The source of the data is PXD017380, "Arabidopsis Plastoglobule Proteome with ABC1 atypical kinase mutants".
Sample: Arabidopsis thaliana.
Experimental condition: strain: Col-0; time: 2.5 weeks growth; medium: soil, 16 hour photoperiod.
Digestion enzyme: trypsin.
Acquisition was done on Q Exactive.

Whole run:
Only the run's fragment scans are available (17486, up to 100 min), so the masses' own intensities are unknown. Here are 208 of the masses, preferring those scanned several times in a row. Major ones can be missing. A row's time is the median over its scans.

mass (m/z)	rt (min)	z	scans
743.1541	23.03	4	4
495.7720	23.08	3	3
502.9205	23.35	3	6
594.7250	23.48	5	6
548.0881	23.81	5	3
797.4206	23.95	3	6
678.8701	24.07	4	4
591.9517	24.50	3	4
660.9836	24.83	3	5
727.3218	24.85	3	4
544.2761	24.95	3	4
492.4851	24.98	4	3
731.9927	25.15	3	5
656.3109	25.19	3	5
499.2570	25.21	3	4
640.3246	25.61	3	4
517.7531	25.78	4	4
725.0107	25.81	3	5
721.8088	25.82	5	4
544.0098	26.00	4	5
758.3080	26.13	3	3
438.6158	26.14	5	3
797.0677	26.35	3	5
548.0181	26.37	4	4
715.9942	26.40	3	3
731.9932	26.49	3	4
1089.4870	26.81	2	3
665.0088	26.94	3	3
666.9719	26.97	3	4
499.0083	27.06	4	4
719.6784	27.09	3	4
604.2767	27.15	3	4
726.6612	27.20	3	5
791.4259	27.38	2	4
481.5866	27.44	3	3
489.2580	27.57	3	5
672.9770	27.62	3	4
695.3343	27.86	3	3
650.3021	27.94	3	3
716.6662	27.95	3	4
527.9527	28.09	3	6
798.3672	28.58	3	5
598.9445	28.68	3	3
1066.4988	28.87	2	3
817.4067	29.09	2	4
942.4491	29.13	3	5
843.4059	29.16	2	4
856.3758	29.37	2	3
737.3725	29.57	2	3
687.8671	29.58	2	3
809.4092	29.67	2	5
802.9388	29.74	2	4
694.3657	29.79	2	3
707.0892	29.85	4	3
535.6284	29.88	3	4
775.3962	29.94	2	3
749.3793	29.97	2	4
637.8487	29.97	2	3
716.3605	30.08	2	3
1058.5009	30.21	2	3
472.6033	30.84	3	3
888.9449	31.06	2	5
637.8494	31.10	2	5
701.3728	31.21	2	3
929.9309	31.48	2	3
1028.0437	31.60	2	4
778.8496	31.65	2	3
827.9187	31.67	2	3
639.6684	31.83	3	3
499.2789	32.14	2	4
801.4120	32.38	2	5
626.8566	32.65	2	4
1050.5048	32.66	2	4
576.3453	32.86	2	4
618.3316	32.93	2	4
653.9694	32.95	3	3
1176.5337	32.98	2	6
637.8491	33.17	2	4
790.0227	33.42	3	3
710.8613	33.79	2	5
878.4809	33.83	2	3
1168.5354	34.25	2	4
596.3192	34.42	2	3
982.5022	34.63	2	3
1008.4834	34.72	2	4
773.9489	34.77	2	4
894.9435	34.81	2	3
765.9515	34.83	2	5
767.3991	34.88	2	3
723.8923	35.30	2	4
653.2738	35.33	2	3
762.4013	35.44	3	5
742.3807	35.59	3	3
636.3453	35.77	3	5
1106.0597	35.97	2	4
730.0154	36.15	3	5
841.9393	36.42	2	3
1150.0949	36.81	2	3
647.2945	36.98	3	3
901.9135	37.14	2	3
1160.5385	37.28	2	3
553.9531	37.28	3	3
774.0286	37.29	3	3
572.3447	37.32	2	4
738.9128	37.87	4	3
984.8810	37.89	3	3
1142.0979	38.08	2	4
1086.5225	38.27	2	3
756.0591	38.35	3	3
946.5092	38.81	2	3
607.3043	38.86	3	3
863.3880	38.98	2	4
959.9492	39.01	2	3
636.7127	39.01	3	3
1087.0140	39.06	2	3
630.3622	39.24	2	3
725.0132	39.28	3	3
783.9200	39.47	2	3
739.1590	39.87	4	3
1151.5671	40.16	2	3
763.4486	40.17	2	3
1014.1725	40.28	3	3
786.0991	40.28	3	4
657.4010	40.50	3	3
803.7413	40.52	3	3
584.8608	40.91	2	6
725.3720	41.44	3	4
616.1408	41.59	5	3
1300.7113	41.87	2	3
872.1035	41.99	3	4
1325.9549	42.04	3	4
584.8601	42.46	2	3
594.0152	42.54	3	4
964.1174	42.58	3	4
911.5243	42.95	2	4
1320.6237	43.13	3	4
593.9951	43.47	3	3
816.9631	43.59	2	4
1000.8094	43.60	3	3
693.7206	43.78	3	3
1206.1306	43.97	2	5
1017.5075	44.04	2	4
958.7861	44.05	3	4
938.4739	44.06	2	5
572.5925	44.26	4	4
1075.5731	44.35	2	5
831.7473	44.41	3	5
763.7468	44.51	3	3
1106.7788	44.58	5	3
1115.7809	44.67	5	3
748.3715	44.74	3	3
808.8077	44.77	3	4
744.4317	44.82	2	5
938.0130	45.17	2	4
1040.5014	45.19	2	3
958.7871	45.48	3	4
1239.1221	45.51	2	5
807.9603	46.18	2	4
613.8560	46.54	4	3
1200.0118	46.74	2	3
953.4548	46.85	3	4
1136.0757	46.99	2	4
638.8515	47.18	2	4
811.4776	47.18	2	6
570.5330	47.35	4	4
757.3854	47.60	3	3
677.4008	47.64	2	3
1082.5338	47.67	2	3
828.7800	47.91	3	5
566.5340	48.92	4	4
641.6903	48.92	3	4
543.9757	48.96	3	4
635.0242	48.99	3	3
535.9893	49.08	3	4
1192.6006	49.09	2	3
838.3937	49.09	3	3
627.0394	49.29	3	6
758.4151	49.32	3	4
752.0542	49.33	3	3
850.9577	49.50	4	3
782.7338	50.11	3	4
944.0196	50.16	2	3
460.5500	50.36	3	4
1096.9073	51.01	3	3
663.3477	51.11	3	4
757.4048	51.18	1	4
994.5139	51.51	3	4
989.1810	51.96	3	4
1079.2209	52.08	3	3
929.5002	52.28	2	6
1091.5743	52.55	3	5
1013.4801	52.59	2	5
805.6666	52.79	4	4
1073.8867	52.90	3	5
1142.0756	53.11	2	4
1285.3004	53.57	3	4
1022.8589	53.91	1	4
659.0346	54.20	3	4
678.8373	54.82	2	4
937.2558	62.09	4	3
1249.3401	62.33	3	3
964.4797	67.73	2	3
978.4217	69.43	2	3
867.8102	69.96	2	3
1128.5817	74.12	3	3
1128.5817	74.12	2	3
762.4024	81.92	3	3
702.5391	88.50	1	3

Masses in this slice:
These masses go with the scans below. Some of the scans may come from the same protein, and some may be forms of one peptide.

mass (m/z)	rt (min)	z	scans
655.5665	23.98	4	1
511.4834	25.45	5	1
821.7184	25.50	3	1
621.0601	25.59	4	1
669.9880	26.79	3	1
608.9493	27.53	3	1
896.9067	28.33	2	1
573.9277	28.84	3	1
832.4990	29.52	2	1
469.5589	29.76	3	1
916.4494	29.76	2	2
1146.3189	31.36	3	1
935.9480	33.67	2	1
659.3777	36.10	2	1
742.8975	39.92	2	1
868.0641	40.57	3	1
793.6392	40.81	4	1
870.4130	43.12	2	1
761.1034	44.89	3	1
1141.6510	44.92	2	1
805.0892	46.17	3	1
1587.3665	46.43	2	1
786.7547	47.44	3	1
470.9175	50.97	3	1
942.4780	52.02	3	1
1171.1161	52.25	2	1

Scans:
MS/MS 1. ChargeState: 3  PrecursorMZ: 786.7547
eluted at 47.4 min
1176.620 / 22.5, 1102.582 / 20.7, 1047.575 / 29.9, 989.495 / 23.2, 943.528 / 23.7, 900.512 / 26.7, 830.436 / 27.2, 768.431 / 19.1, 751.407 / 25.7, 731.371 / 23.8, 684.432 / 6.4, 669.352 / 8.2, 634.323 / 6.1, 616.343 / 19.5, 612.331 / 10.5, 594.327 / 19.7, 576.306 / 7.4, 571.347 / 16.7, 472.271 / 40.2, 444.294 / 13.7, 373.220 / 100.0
Peptide candidates:
- EAALNLGVLTAEEFDTLVVPEK: 90%
Source protein: Fumarate hydratase 1, mitochondrial (FUM1, P93033)
Peaks accounted for:
y4	472.271
y5	571.347
b6-H2O	594.327
b6	612.331
b7	669.352
y6	684.432
b8-NH3	751.407
b8	768.431
y8	900.512
y9	1047.575
y10	1176.620

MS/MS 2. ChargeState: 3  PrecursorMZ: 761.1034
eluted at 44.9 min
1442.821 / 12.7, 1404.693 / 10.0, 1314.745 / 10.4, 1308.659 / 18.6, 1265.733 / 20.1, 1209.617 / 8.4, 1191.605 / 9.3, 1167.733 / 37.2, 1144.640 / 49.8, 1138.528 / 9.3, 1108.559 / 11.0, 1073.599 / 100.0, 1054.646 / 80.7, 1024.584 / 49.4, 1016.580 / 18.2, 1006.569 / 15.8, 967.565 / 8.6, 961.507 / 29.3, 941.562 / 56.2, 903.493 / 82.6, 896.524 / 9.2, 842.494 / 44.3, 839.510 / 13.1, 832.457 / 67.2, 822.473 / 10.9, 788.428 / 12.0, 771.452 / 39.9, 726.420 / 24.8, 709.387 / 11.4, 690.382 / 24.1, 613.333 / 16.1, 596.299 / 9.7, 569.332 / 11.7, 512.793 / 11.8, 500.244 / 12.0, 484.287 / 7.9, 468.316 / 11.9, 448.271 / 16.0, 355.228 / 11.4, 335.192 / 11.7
Peptide candidates:
- NQTGVIIIGAGLAGLAAANQLTSK: 99%
Source protein: FAD/NAD(P)-binding oxidoreductase family protein (F11F8_15, Q9SF45)
Peaks accounted for:
y3	335.192
b5	500.244
b6	613.333
y6	690.382
b7-NH3	709.387
b7	726.420
b8-NH3	822.473
y8	832.457
b8	839.510
b9	896.524
y9	903.493
b10	967.565
b11-H2O	1006.569
y10	1016.580
b11	1024.584
y11	1073.599
y12	1144.640
b14	1265.733
y14	1314.745

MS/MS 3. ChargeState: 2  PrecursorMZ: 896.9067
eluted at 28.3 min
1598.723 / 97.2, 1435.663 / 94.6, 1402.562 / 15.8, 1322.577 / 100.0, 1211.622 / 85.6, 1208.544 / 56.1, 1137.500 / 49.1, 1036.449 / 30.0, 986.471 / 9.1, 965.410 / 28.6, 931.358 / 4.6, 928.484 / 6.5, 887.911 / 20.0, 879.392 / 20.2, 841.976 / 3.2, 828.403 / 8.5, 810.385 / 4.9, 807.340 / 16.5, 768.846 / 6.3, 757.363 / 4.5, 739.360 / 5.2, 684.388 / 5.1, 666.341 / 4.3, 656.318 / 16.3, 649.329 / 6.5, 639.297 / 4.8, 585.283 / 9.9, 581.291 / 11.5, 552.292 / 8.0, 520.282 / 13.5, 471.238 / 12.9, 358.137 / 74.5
Peptide candidates:
- GHYLNATAGTC[Carbamidomethyl]E[Dehydrated]EM[Oxidation]IK: 30%
- GHYLNATAGTC[Carbamidomethyl]E[Dehydrated]EM[Oxidation]LK: 30%
- GHYLNATAGTC[Carbamidomethyl]EE[Dehydrated]M[Oxidation]IK: 30%
Source protein: Ribulose bisphosphate carboxylase large chain (rbcL, O03042) (or a close relative)
Peaks accounted for (first sequence):
b4	471.238
b5	585.283
b6-NH3	639.297
b6	656.318
b7-H2O	739.360
b7	757.363
y6	807.340
b8-H2O	810.385
b8	828.403
precursor-H2O^2	887.911
y8	965.410
b10	986.471
y9	1036.449
y10	1137.500
y11	1208.544
y12	1322.577
y13	1435.663
y14	1598.723

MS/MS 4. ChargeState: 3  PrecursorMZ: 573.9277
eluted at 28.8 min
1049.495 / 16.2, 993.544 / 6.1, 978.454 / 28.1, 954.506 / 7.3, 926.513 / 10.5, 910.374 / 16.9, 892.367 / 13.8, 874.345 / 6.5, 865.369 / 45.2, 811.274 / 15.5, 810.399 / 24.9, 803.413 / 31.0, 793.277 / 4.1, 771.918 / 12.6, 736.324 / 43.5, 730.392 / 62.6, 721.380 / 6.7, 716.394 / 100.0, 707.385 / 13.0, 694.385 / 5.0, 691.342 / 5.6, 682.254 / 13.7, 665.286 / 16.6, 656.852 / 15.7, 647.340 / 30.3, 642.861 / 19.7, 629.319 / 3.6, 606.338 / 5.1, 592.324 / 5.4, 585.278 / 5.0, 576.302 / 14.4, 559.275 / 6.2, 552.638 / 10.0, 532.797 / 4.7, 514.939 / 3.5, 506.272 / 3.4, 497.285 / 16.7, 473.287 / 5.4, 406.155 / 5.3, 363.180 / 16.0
Peptide candidates:
- DLKEGDEVYANVSEK plus an aluminium ion in place of three protons (+23.958 Da), site not determined: 40%
Source protein: NADPH-dependent alkenal/one oxidoreductase, chloroplastic (AOR, Q9ZUC1), if the peptide is right
Peaks accounted for:
y3	363.180
b7^2	406.155
y5-NH3	559.275
y5	576.302
y6-H2O	629.319
y6	647.340
b6	682.254
y7	810.399
b8-H2O	892.367
b8	910.374

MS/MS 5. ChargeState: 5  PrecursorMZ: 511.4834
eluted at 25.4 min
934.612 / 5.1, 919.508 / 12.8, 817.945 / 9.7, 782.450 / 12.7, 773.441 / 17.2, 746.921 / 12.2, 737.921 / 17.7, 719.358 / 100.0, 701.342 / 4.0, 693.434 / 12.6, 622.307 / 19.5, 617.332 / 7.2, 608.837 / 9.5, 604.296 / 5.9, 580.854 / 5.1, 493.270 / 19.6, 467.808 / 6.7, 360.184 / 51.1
Peptide candidates:
- LKPVGTKPIPETSGSAATVPESSTAK: 90%
Source protein: GLABROUS1 enhancer-binding protein-like (GEBPL, Q9SB42)
Peaks accounted for:
y7^2	360.184
b9^2	467.808
y5	493.270
b11^2	580.854
y6-H2O	604.296
y6	622.307
y7-H2O	701.342
y7	719.358
b15-H2O^2	737.921
b15^2	746.921
b16-H2O^2	773.441
b16^2	782.450
b17^2	817.945
b9	934.612

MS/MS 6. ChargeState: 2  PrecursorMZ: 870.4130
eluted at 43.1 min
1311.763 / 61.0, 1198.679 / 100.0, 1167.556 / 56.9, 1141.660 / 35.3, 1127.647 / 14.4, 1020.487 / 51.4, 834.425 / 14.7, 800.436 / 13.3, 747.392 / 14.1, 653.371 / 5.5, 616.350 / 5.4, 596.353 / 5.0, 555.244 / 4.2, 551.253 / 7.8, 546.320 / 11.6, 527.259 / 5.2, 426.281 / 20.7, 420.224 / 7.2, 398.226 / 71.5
Peptide candidates:
- ELSGWFGESPVMSWK: 90%
Source protein: FAD/NAD(P)-binding oxidoreductase family protein (F11F8_15, Q9SF45)
Peaks accounted for:
y3	420.224
y6	747.392
y7	834.425
y9	1020.487
y10	1167.556

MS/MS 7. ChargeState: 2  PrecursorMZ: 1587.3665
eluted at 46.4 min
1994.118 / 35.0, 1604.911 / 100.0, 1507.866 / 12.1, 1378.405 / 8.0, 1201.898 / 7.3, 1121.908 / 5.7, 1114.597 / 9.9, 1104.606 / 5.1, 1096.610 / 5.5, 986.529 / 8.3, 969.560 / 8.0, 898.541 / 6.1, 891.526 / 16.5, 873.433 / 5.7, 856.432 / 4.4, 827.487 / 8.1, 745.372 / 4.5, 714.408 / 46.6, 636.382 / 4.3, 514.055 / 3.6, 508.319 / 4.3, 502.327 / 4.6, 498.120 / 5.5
Peptide candidates:
- VLQAAQDFLQINNNPPTVIQAAIPDILEK: 90%
Source protein: Cystine lyase CORI3 (CORI3, Q9SUR6)
Peaks accounted for:
y4	502.327
y6	714.408
y7	827.487
b8-NH3	856.432
b8	873.433
y8	898.541
y9	969.560
b9	986.529
b10	1114.597
y14	1507.866
y15	1604.911

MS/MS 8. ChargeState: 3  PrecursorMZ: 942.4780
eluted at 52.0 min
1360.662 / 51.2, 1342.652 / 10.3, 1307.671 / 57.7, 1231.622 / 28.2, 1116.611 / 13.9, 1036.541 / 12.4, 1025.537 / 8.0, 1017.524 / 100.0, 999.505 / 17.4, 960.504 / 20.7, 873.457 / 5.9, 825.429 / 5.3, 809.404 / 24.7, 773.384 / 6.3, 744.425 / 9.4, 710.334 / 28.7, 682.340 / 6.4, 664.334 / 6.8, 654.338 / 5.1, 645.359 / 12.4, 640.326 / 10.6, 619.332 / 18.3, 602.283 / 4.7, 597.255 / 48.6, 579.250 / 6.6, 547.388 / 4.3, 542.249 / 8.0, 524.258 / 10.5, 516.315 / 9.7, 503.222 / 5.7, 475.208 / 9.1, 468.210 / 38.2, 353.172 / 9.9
Peptide candidates:
- [Gln->pyro-Glu]-QLGADEIVQVTTNLEDVGSEVEQIQK: 99%
Source protein: Sorbitol dehydrogenase (SDH, Q9FJ95)
Peaks accounted for:
b5	468.210
y4	516.315
b6-H2O	579.250
b6	597.255
y5	645.359
a7	682.340
b7	710.334
y6	744.425
b8	809.404
y8	960.504
y9-H2O	999.505
y9	1017.524
b10	1036.541
y11	1231.622
y12-H2O	1342.652
y12	1360.662

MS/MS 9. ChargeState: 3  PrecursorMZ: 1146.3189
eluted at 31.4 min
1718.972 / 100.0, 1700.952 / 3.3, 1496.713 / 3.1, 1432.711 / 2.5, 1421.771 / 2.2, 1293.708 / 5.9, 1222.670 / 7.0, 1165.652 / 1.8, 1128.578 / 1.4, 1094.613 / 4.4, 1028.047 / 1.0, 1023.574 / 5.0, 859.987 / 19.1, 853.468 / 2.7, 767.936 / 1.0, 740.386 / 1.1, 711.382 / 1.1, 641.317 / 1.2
Peptide candidates:
- GLSHFPTASEGVLPLLVMNTVVSITLLKNMVR: 60%
Source protein: F21J9.24 (At1g24580, Q9FYK6), if the peptide is right
Peaks accounted for:
b7	740.386
b17^2	859.987
b17-H2O	1700.952
b17	1718.972

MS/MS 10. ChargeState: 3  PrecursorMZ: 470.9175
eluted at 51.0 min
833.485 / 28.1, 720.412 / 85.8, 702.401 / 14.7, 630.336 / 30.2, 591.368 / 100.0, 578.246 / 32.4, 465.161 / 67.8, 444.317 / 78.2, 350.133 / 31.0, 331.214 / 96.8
Peptide candidates:
- DYADILEFLVGR: 99%
Source protein: Stearoyl-[acyl-carrier-protein] 9-desaturase 7, chloroplastic (FAB2, O22832) (or a close relative)
Peaks accounted for:
y3	331.214
b3	350.133
b4	465.161
b5	578.246
y5	591.368
y6-H2O	702.401
y6	720.412
y7	833.485

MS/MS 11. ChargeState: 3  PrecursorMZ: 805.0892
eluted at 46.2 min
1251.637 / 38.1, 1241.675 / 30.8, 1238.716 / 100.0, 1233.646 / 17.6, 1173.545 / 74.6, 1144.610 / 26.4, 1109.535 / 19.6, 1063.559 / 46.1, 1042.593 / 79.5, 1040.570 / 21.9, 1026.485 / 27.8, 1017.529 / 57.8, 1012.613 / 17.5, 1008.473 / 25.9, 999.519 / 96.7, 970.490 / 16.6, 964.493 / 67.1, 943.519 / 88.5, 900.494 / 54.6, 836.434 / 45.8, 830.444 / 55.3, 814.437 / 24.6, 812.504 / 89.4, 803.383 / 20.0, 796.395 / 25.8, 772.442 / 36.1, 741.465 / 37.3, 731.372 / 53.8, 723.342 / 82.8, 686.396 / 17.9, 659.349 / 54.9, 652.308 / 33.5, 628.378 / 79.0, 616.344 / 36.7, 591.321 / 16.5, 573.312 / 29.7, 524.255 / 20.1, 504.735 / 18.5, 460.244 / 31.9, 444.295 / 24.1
Peptide candidates:
- LASYGVESPIYAVVQLAQTTM[Oxidation]R: 90%
Source protein: hypothetical protein (AT9943_LOCUS16861, A0A7G2F177)
Peaks accounted for:
y4	524.255
b6-H2O	573.312
b6	591.321
y5	652.308
y6-CH4SO	659.349
y6	723.342
y7	836.434
y8-CH4SO	900.494
y8	964.493
b10-H2O	999.519
b10	1017.529
y9	1063.559
y10-H2O	1144.610
y11	1233.646
b12	1251.637
Likely co-fragmented peptide: RM[Oxidation]PTFFETFPVVLVDGDGIVR (3+), giving y4 444.295, y6 616.344, y7 731.372, y8 830.444, y9 943.519, y10 1042.593, b9 1173.545, y12 1238.716

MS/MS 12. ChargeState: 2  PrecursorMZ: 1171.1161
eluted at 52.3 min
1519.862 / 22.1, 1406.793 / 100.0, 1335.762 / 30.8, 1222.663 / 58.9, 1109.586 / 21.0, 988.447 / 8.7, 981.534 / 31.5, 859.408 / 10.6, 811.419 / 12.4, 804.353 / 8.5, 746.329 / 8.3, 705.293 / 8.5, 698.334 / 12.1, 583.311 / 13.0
Peptide candidates:
- LFSETDEIALLQGIIDFTSTK: 90%
Source protein: GLABROUS1 enhancer-binding protein-like (GEBPL, Q9SB42)
Peaks accounted for:
y5	583.311
y6	698.334
b7-H2O	804.353
y7	811.419
y9	981.534
b9-H2O	988.447
y10	1109.586
y11	1222.663
y12	1335.762
y13	1406.793
y14	1519.862

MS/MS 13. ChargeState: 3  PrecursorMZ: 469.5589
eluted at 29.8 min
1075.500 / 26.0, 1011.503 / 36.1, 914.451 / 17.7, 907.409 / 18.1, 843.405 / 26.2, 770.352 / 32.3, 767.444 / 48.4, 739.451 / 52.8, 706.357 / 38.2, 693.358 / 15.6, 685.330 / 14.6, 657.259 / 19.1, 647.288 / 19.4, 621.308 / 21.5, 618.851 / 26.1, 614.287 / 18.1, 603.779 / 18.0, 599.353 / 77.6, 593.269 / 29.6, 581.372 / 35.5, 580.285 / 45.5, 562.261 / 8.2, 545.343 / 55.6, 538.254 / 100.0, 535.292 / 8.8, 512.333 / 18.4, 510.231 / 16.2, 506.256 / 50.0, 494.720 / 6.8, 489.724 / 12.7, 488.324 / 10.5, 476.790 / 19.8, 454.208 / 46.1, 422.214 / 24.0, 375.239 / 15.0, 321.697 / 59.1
Peptide candidates:
- ISMPAHLM[Oxidation]YDGR: 99%
Source protein: Stearoyl-[acyl-carrier-protein] 9-desaturase 7, chloroplastic (FAB2, O22832) (or a close relative)
Peaks accounted for:
y7^2	454.208
y8^2	489.724
y9-CH4SO^2	506.256
y4	510.231
y9^2	538.254
y5-CH4SO	593.269
y10^2	603.779
y11^2	647.288
y5	657.259
y6-CH4SO	706.357
y6	770.352
y7-CH4SO	843.405
y7	907.409
y8-CH4SO	914.451
y9-CH4SO	1011.503
y9	1075.500

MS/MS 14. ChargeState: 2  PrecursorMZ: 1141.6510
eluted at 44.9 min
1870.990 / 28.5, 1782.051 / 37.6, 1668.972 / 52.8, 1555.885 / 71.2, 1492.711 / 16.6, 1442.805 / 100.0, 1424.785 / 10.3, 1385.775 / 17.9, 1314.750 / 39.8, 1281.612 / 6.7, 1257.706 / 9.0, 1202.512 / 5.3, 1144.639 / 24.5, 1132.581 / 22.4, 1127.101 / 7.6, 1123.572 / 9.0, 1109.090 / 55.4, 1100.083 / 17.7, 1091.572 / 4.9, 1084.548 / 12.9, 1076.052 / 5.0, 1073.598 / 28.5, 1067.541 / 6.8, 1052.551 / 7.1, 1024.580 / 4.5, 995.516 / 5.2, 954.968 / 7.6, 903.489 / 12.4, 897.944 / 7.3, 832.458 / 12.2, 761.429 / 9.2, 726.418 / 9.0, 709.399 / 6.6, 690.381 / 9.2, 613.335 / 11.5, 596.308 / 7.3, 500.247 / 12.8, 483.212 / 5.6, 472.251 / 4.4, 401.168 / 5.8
Peptide candidates:
- NQTGVIIIGAGLAGLAAANQLTSK selected as M+1: 99%
Source protein: FAD/NAD(P)-binding oxidoreductase family protein (F11F8_15, Q9SF45)
Peaks accounted for:
a5	472.251
b5	500.247
b6-NH3	596.308
b6	613.335
y6	690.381
b7-NH3	709.399
b7	726.418
y7	761.429
y8	832.458
y9	903.489
b11	1024.580
y11	1073.598
y12	1144.639
y13	1257.706
y14	1314.750
y15	1385.775
y16-H2O	1424.785
y16	1442.805
y17	1555.885
y18	1668.972
y19	1782.051

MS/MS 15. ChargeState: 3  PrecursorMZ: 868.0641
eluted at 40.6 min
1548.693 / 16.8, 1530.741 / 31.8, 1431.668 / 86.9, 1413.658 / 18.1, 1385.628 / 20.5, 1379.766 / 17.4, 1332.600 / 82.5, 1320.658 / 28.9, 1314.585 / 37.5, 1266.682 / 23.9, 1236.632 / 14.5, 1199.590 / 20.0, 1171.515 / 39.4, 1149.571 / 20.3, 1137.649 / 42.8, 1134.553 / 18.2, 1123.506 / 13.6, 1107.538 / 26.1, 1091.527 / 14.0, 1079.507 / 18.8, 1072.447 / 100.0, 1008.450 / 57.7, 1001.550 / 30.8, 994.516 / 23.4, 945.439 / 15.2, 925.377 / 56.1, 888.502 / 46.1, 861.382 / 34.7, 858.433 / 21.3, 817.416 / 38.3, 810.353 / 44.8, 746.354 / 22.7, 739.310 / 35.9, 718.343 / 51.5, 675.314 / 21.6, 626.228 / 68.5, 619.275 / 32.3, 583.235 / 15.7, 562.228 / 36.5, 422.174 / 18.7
Peptide candidates:
- ENIEDLPDKYDVVFDAIGM[Oxidation]C[Carbamidomethyl]DK: 99%
Source protein: NADPH-dependent alkenal/one oxidoreductase, chloroplastic (AOR, Q9ZUC1)
Peaks accounted for:
y3	422.174
y5-CH4SO	562.228
b5-H2O	583.235
internal PDKYD	619.275
y5	626.228
y6-CH4SO	675.314
internal PDKYDV	718.343
y6	739.310
y7-CH4SO	746.354
y7	810.353
y8-CH4SO	861.382
y8	925.377
y9-CH4SO	1008.450
y9	1072.447
y19^2	1123.506
y10	1171.515
b11-H2O	1314.585
b11	1332.600
y12	1385.628
b12-H2O	1413.658
b12	1431.668
b13	1530.741
y13	1548.693

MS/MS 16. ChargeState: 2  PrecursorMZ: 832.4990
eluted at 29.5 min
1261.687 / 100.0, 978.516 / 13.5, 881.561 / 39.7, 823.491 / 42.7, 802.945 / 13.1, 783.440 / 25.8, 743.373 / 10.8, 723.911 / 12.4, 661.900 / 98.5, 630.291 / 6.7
Peptide candidates:
- LLDGIRDPVITKPAR: 60%
Source protein: FAD/NAD(P)-binding oxidoreductase family protein (F11F8_15, Q9SF45), if the peptide is right
Peaks accounted for:
y12^2	661.900
b7	783.440
precursor-H2O^2	823.491
y8	881.561

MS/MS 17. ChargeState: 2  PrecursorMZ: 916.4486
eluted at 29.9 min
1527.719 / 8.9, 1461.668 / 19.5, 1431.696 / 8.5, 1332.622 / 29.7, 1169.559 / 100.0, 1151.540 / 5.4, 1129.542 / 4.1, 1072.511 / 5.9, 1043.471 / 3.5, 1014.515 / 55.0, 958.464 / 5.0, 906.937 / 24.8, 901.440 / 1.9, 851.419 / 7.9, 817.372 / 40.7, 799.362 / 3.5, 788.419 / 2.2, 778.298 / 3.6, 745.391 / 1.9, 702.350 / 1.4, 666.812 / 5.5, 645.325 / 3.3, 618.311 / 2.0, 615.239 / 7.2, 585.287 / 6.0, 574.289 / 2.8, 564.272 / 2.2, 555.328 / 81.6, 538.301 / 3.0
Peptide candidates:
- VASIEYPNGSGSDPPSVR: 90%
Source protein: FAD/NAD(P)-binding oxidoreductase family protein (F11F8_15, Q9SF45)
Peaks accounted for:
y5-NH3	538.301
y5	555.328
y12^2	585.287
b6-H2O	645.325
y13^2	666.812
y9	901.440
y10	958.464
y11	1072.511
y12-H2O	1151.540
y12	1169.559
y13	1332.622
y14	1461.668

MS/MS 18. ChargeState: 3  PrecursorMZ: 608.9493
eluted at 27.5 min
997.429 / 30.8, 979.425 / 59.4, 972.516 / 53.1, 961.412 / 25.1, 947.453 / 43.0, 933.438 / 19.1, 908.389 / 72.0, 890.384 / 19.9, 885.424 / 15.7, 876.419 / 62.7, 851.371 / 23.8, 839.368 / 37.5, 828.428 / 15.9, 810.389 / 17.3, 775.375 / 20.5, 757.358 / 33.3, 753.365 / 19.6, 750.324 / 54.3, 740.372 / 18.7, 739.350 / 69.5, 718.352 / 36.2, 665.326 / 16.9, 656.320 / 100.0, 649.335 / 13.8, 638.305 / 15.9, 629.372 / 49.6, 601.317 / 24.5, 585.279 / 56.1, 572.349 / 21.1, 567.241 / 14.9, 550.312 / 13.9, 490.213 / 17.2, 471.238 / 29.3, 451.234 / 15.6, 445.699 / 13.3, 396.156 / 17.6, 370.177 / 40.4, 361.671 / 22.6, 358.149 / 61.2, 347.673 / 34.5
Peptide candidates:
- GHYLNATAGTC[Carbamidomethyl]E[Methyl]EM[Oxidation]IK: 30%
- GHYLNATAGTC[Carbamidomethyl]E[Methyl]EM[Oxidation]LK: 30%
- GHYLNATAGTC[Carbamidomethyl]EE[Methyl]M[Oxidation]IK: 30%
Source protein: Ribulose bisphosphate carboxylase large chain (rbcL, O03042) (or a close relative)
Peaks accounted for (first sequence):
b3	358.149
b7-H2O^2	370.177
b4	471.238
y8-H2O^2	490.213
b5	585.279
b6-H2O	638.305
b6	656.320
b7-H2O	739.350
b7	757.358
b8-H2O	810.389
y6	839.368
y7-CH4SO	876.419
b9	885.424
y8-CH4SO	933.438
y8-H2O	979.425
y8	997.429

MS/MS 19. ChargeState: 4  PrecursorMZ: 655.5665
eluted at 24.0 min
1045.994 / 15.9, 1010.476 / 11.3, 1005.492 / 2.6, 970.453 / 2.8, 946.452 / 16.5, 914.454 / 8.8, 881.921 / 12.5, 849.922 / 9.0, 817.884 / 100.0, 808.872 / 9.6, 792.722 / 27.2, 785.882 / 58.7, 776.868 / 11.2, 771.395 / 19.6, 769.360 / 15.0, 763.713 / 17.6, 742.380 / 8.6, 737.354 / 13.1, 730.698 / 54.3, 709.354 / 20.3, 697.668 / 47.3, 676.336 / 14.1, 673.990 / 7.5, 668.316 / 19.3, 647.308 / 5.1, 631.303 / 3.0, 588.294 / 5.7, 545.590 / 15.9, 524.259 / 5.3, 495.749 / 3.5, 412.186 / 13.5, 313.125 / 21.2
Peptide candidates:
- DQSVVAQEKPPM[Oxidation]SSESSSSVPDRR: 90%
Source protein: Mitochondrial inner membrane protein OXA1-like (OXA1L, Q9SKD3)
Peaks accounted for:
b4-H2O	412.186
y9^2	495.749
y15^3	545.590
y16^3	588.294
y17^3	631.303
y12^2	647.308
y18^3	673.990
y19^3	697.668
y20^3	730.698
y14-CH4SO^2	737.354
y21^3	763.713
y14^2	769.360
y15-CH4SO^2	785.882
y22^3	792.722
y15-H2O^2	808.872
y15^2	817.884
y16^2	881.921
y17-CH4SO^2	914.454
y17^2	946.452
y18^2	1010.476
y19^2	1045.994

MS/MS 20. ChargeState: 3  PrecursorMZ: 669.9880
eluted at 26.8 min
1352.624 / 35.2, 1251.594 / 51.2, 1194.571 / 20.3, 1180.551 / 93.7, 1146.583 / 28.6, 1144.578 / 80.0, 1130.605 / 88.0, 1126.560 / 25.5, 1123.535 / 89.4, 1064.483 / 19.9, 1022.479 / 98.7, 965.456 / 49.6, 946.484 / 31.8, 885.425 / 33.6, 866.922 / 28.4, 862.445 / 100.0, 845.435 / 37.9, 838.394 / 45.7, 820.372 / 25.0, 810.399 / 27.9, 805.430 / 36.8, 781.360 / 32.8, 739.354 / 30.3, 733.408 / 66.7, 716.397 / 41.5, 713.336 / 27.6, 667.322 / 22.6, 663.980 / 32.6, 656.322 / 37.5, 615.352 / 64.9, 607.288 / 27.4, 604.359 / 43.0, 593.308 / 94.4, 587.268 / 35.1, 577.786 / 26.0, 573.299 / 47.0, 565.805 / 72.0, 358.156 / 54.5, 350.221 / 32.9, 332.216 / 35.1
Peptide candidates:
- GHYLNATAGTC[Carbamidomethyl]EEMIK[Carbamidomethyl]R: 70%
Source protein: Ribulose bisphosphate carboxylase large chain (rbcL, O03042) (or a close relative), if the peptide is right
Peaks accounted for:
b3	358.156
y4	604.359
b6	656.322
precursor-H2O^3	663.980
y5	733.408
b7-H2O	739.354
b8-H2O	810.399
y6-NH3	845.435
y6	862.445
b9	885.425
y7	1022.479
y8	1123.535
y9	1180.551
y10	1251.594
y11	1352.624

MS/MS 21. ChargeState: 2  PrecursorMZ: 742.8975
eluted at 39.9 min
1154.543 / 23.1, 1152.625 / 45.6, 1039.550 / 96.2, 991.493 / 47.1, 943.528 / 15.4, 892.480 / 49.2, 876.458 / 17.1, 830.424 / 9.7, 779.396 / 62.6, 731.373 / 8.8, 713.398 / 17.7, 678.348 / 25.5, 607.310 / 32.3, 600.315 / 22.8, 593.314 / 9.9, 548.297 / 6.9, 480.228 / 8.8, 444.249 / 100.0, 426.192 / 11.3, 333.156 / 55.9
Peptide candidates:
- GFQIFITAYPEAK: 99%
Source protein: FAD/NAD(P)-binding oxidoreductase family protein (F11F8_15, Q9SF45)
Peaks accounted for:
b3	333.156
y4	444.249
b5	593.314
y5	607.310
y6	678.348
y7	779.396
y8	892.480
y9	1039.550
y10	1152.625

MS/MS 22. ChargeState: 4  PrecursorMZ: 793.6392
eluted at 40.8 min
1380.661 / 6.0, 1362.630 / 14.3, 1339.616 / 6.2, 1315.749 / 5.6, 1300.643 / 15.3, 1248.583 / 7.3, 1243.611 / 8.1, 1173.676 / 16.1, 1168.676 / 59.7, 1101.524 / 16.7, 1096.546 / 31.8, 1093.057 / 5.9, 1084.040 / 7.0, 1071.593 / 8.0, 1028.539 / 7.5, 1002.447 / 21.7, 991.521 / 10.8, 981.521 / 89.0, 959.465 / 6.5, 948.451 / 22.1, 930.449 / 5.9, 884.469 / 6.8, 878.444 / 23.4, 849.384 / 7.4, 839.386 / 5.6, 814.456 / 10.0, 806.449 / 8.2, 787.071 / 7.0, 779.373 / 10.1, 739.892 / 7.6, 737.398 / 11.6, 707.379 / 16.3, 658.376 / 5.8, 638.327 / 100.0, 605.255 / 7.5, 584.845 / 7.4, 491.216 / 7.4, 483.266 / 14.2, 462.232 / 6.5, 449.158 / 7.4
Peptide candidates: unknown

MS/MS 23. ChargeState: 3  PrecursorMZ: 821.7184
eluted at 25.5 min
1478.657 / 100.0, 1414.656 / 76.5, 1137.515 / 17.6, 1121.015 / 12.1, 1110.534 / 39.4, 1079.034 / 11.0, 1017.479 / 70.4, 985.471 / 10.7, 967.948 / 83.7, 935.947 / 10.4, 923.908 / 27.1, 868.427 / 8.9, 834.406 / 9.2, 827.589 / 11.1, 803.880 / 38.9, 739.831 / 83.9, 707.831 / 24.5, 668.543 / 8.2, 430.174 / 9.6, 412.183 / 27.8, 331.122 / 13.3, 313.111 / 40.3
Compared with scan 19, the neutral mass is about 156.10 Da lighter. Moved by the same mass, divided by the ion's charge: scan 19's y15^2 to 739.831 (y14^2 here), y16^2 to 803.880 (y15^2 here), y19^2 to 967.948 (y18^2 here).
Peptide candidates:
- DQSVVAQEKPPM[Oxidation]SSESSSSVPDR: 90%
Source protein: Mitochondrial inner membrane protein OXA1-like (OXA1L, Q9SKD3)
Peaks accounted for:
b4-H2O	412.183
y14-CH4SO^2	707.831
y14^2	739.831
y15^2	803.880
y8	834.406
y17-NH3^2	923.908
y18-CH4SO^2	935.947
y18^2	967.948
y19^2	1017.479
y21^2	1110.534
y11	1137.515
y14-CH4SO	1414.656
y14	1478.657

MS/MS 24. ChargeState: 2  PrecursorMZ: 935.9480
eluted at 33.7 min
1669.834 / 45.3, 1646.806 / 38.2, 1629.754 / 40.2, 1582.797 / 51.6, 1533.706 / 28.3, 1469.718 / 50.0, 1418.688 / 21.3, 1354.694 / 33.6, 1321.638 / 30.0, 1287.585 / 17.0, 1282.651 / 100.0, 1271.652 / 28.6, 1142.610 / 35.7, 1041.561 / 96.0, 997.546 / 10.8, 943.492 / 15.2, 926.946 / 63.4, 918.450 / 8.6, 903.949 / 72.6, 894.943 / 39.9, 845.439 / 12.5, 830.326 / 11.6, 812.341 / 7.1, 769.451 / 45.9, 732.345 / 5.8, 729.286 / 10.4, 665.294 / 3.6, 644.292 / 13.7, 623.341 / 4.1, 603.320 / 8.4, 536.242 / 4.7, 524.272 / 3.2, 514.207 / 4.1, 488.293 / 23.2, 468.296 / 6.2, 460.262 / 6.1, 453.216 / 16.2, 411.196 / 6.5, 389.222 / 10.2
Peptide candidates:
- HSIDM[Oxidation]ETPVLEDALER: 99%
Source protein: Cystine lyase CORI3 (CORI3, Q9SUR6)
Peaks accounted for:
b4	453.216
y5	603.320
b6-CH4SO	665.294
b6	729.286
y6	732.345
b7	830.326
y7	845.439
precursor-CH4SO^2	903.949
precursor-H2O^2	926.946
y9	1041.561
y10	1142.610
y11	1271.652
y12-CH4SO	1354.694
y12	1418.688
y13-CH4SO	1469.718
y13	1533.706
y14-CH4SO	1582.797
y14-NH3	1629.754
y14	1646.806
y15-CH4SO	1669.834

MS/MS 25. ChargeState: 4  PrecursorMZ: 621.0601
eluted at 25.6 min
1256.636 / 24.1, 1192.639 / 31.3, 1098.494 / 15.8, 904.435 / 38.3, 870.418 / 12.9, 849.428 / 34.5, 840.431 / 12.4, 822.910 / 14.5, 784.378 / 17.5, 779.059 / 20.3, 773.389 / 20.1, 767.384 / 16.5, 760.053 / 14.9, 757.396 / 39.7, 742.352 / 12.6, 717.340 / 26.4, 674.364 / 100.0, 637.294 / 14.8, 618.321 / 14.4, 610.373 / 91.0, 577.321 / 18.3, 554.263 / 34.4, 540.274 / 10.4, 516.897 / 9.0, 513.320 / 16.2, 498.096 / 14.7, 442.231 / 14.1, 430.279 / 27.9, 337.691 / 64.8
Peptide candidates:
- FGNAEHKPTDKPLDQEPM[Oxidation]LAAR: 60%
Source protein: Protein PAT1 homolog (PAT1, Q0WPK4), if the peptide is right
Peaks accounted for:
y6^2	337.691
y4	430.279
internal KPTD	442.231
y5-CH4SO	513.320
y5	577.321
y6-CH4SO	610.373
y6	674.364
b14-NH3^2	767.384
b7	784.378
y15-H2O^2	840.431
y15^2	849.428
b16^2	904.435
y11-CH4SO	1192.639
y11	1256.636

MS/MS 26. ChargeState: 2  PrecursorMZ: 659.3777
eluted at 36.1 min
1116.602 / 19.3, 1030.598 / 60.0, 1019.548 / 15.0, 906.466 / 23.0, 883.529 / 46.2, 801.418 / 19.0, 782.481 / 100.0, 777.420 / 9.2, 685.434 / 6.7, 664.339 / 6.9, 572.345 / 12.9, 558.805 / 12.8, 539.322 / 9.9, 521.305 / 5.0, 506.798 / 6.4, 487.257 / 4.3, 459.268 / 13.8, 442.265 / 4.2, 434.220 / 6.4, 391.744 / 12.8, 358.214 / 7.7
Peptide candidates:
- TSVFTPLLTNPK: 99%
Source protein: Eukaryotic aspartyl protease family protein (F15G16.210, Q9M356)
Peaks accounted for:
y3	358.214
y7^2	391.744
y8^2	442.265
y9-H2O^2	506.798
internal PLLTN	539.322
y5	572.345
y6	685.434
y7	782.481
y8	883.529
y9	1030.598
Likely co-fragmented peptide: TVPLEIMVTGEK (2+), giving y6 664.339, y7 777.420, y8 906.466, y9 1019.548, y10 1116.602

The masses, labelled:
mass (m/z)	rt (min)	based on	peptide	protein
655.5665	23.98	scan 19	DQSVVAQEKPPM[Oxidation]SSESSSSVPDRR	OXA1L
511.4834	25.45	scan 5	LKPVGTKPIPETSGSAATVPESSTAK	GEBPL
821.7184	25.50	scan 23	DQSVVAQEKPPM[Oxidation]SSESSSSVPDR	OXA1L
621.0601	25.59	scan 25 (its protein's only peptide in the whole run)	FGNAEHKPTDKPLDQEPM[Oxidation]LAAR (uncertain)	PAT1, if the peptide is right (rests on one peptide)
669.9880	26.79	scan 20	GHYLNATAGTC[Carbamidomethyl]EEMIK[Carbamidomethyl]R (uncertain)	rbcL (or a close relative), if the peptide is right
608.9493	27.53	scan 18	GHYLNATAGTC[Carbamidomethyl]E[Methyl]EM[Oxidation]IK (site uncertain)	rbcL (or a close relative)
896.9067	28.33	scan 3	GHYLNATAGTC[Carbamidomethyl]E[Dehydrated]EM[Oxidation]IK (site uncertain)	rbcL (or a close relative)
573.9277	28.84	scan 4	DLKEGDEVYANVSEK with an aluminium ion in place of three protons (+23.958 Da); the site is not settled (only a guess)	AOR, if the peptide is right
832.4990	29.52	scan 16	LLDGIRDPVITKPAR (uncertain)	FAD/NAD(P)-binding oxidoreductase family protein (Q9SF45), if the peptide is right
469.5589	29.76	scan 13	ISMPAHLM[Oxidation]YDGR	FAB2 (or a close relative)
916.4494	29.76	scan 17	VASIEYPNGSGSDPPSVR	FAD/NAD(P)-binding oxidoreductase family protein (Q9SF45)
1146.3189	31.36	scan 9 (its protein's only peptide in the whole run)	GLSHFPTASEGVLPLLVMNTVVSITLLKNMVR (uncertain)	F21J9.24 (Q9FYK6), if the peptide is right (rests on one peptide)
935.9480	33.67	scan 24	HSIDM[Oxidation]ETPVLEDALER	CORI3
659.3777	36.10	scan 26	TSVFTPLLTNPK	F15G16.210
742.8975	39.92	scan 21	GFQIFITAYPEAK	FAD/NAD(P)-binding oxidoreductase family protein (Q9SF45)
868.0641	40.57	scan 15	ENIEDLPDKYDVVFDAIGM[Oxidation]C[Carbamidomethyl]DK	AOR
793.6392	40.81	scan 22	unlabelled	-
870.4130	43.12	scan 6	ELSGWFGESPVMSWK	FAD/NAD(P)-binding oxidoreductase family protein (Q9SF45)
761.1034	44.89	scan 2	NQTGVIIIGAGLAGLAAANQLTSK	FAD/NAD(P)-binding oxidoreductase family protein (Q9SF45)
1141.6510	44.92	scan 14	NQTGVIIIGAGLAGLAAANQLTSK selected as M+1	FAD/NAD(P)-binding oxidoreductase family protein (Q9SF45)
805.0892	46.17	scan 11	LASYGVESPIYAVVQLAQTTM[Oxidation]R	hypothetical protein (A0A7G2F177)
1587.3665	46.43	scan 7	VLQAAQDFLQINNNPPTVIQAAIPDILEK	CORI3
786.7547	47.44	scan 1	EAALNLGVLTAEEFDTLVVPEK	FUM1
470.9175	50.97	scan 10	DYADILEFLVGR	FAB2 (or a close relative)
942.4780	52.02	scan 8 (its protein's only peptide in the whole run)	[Gln->pyro-Glu]-QLGADEIVQVTTNLEDVGSEVEQIQK	SDH (rests on one peptide)
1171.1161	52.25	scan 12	LFSETDEIALLQGIIDFTSTK	GEBPL

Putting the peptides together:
- Scans 2, 6, 14, 17 and 21: 4 peptides of FAD/NAD(P)-binding oxidoreductase family protein (F11F8_15, Q9SF45). These scans cover residues 45-68, 98-110, 268-285 and 399-413 of its 477 residues. Scan 16 may belong here too.
- Scans 5 and 12: 2 peptides of GLABROUS1 enhancer-binding protein-like (GEBPL, Q9SB42). These scans cover residues 73-98 and 144-164 of its 368 residues.
- Scans 7 and 24: 2 peptides of Cystine lyase CORI3 (CORI3, Q9SUR6). These scans cover residues 271-299 and 385-400 of its 422 residues.
- Scans 10 and 13: 2 peptides of Stearoyl-[acyl-carrier-protein] 9-desaturase 7, chloroplastic (FAB2, O22832). These scans cover residues 301-312 and 334-345 of its 401 residues. Each could also come from a close relative.
- Scans 19 and 23: 2 peptides of Mitochondrial inner membrane protein OXA1-like (OXA1L, Q9SKD3). These scans cover residues 383-406 of its 431 residues.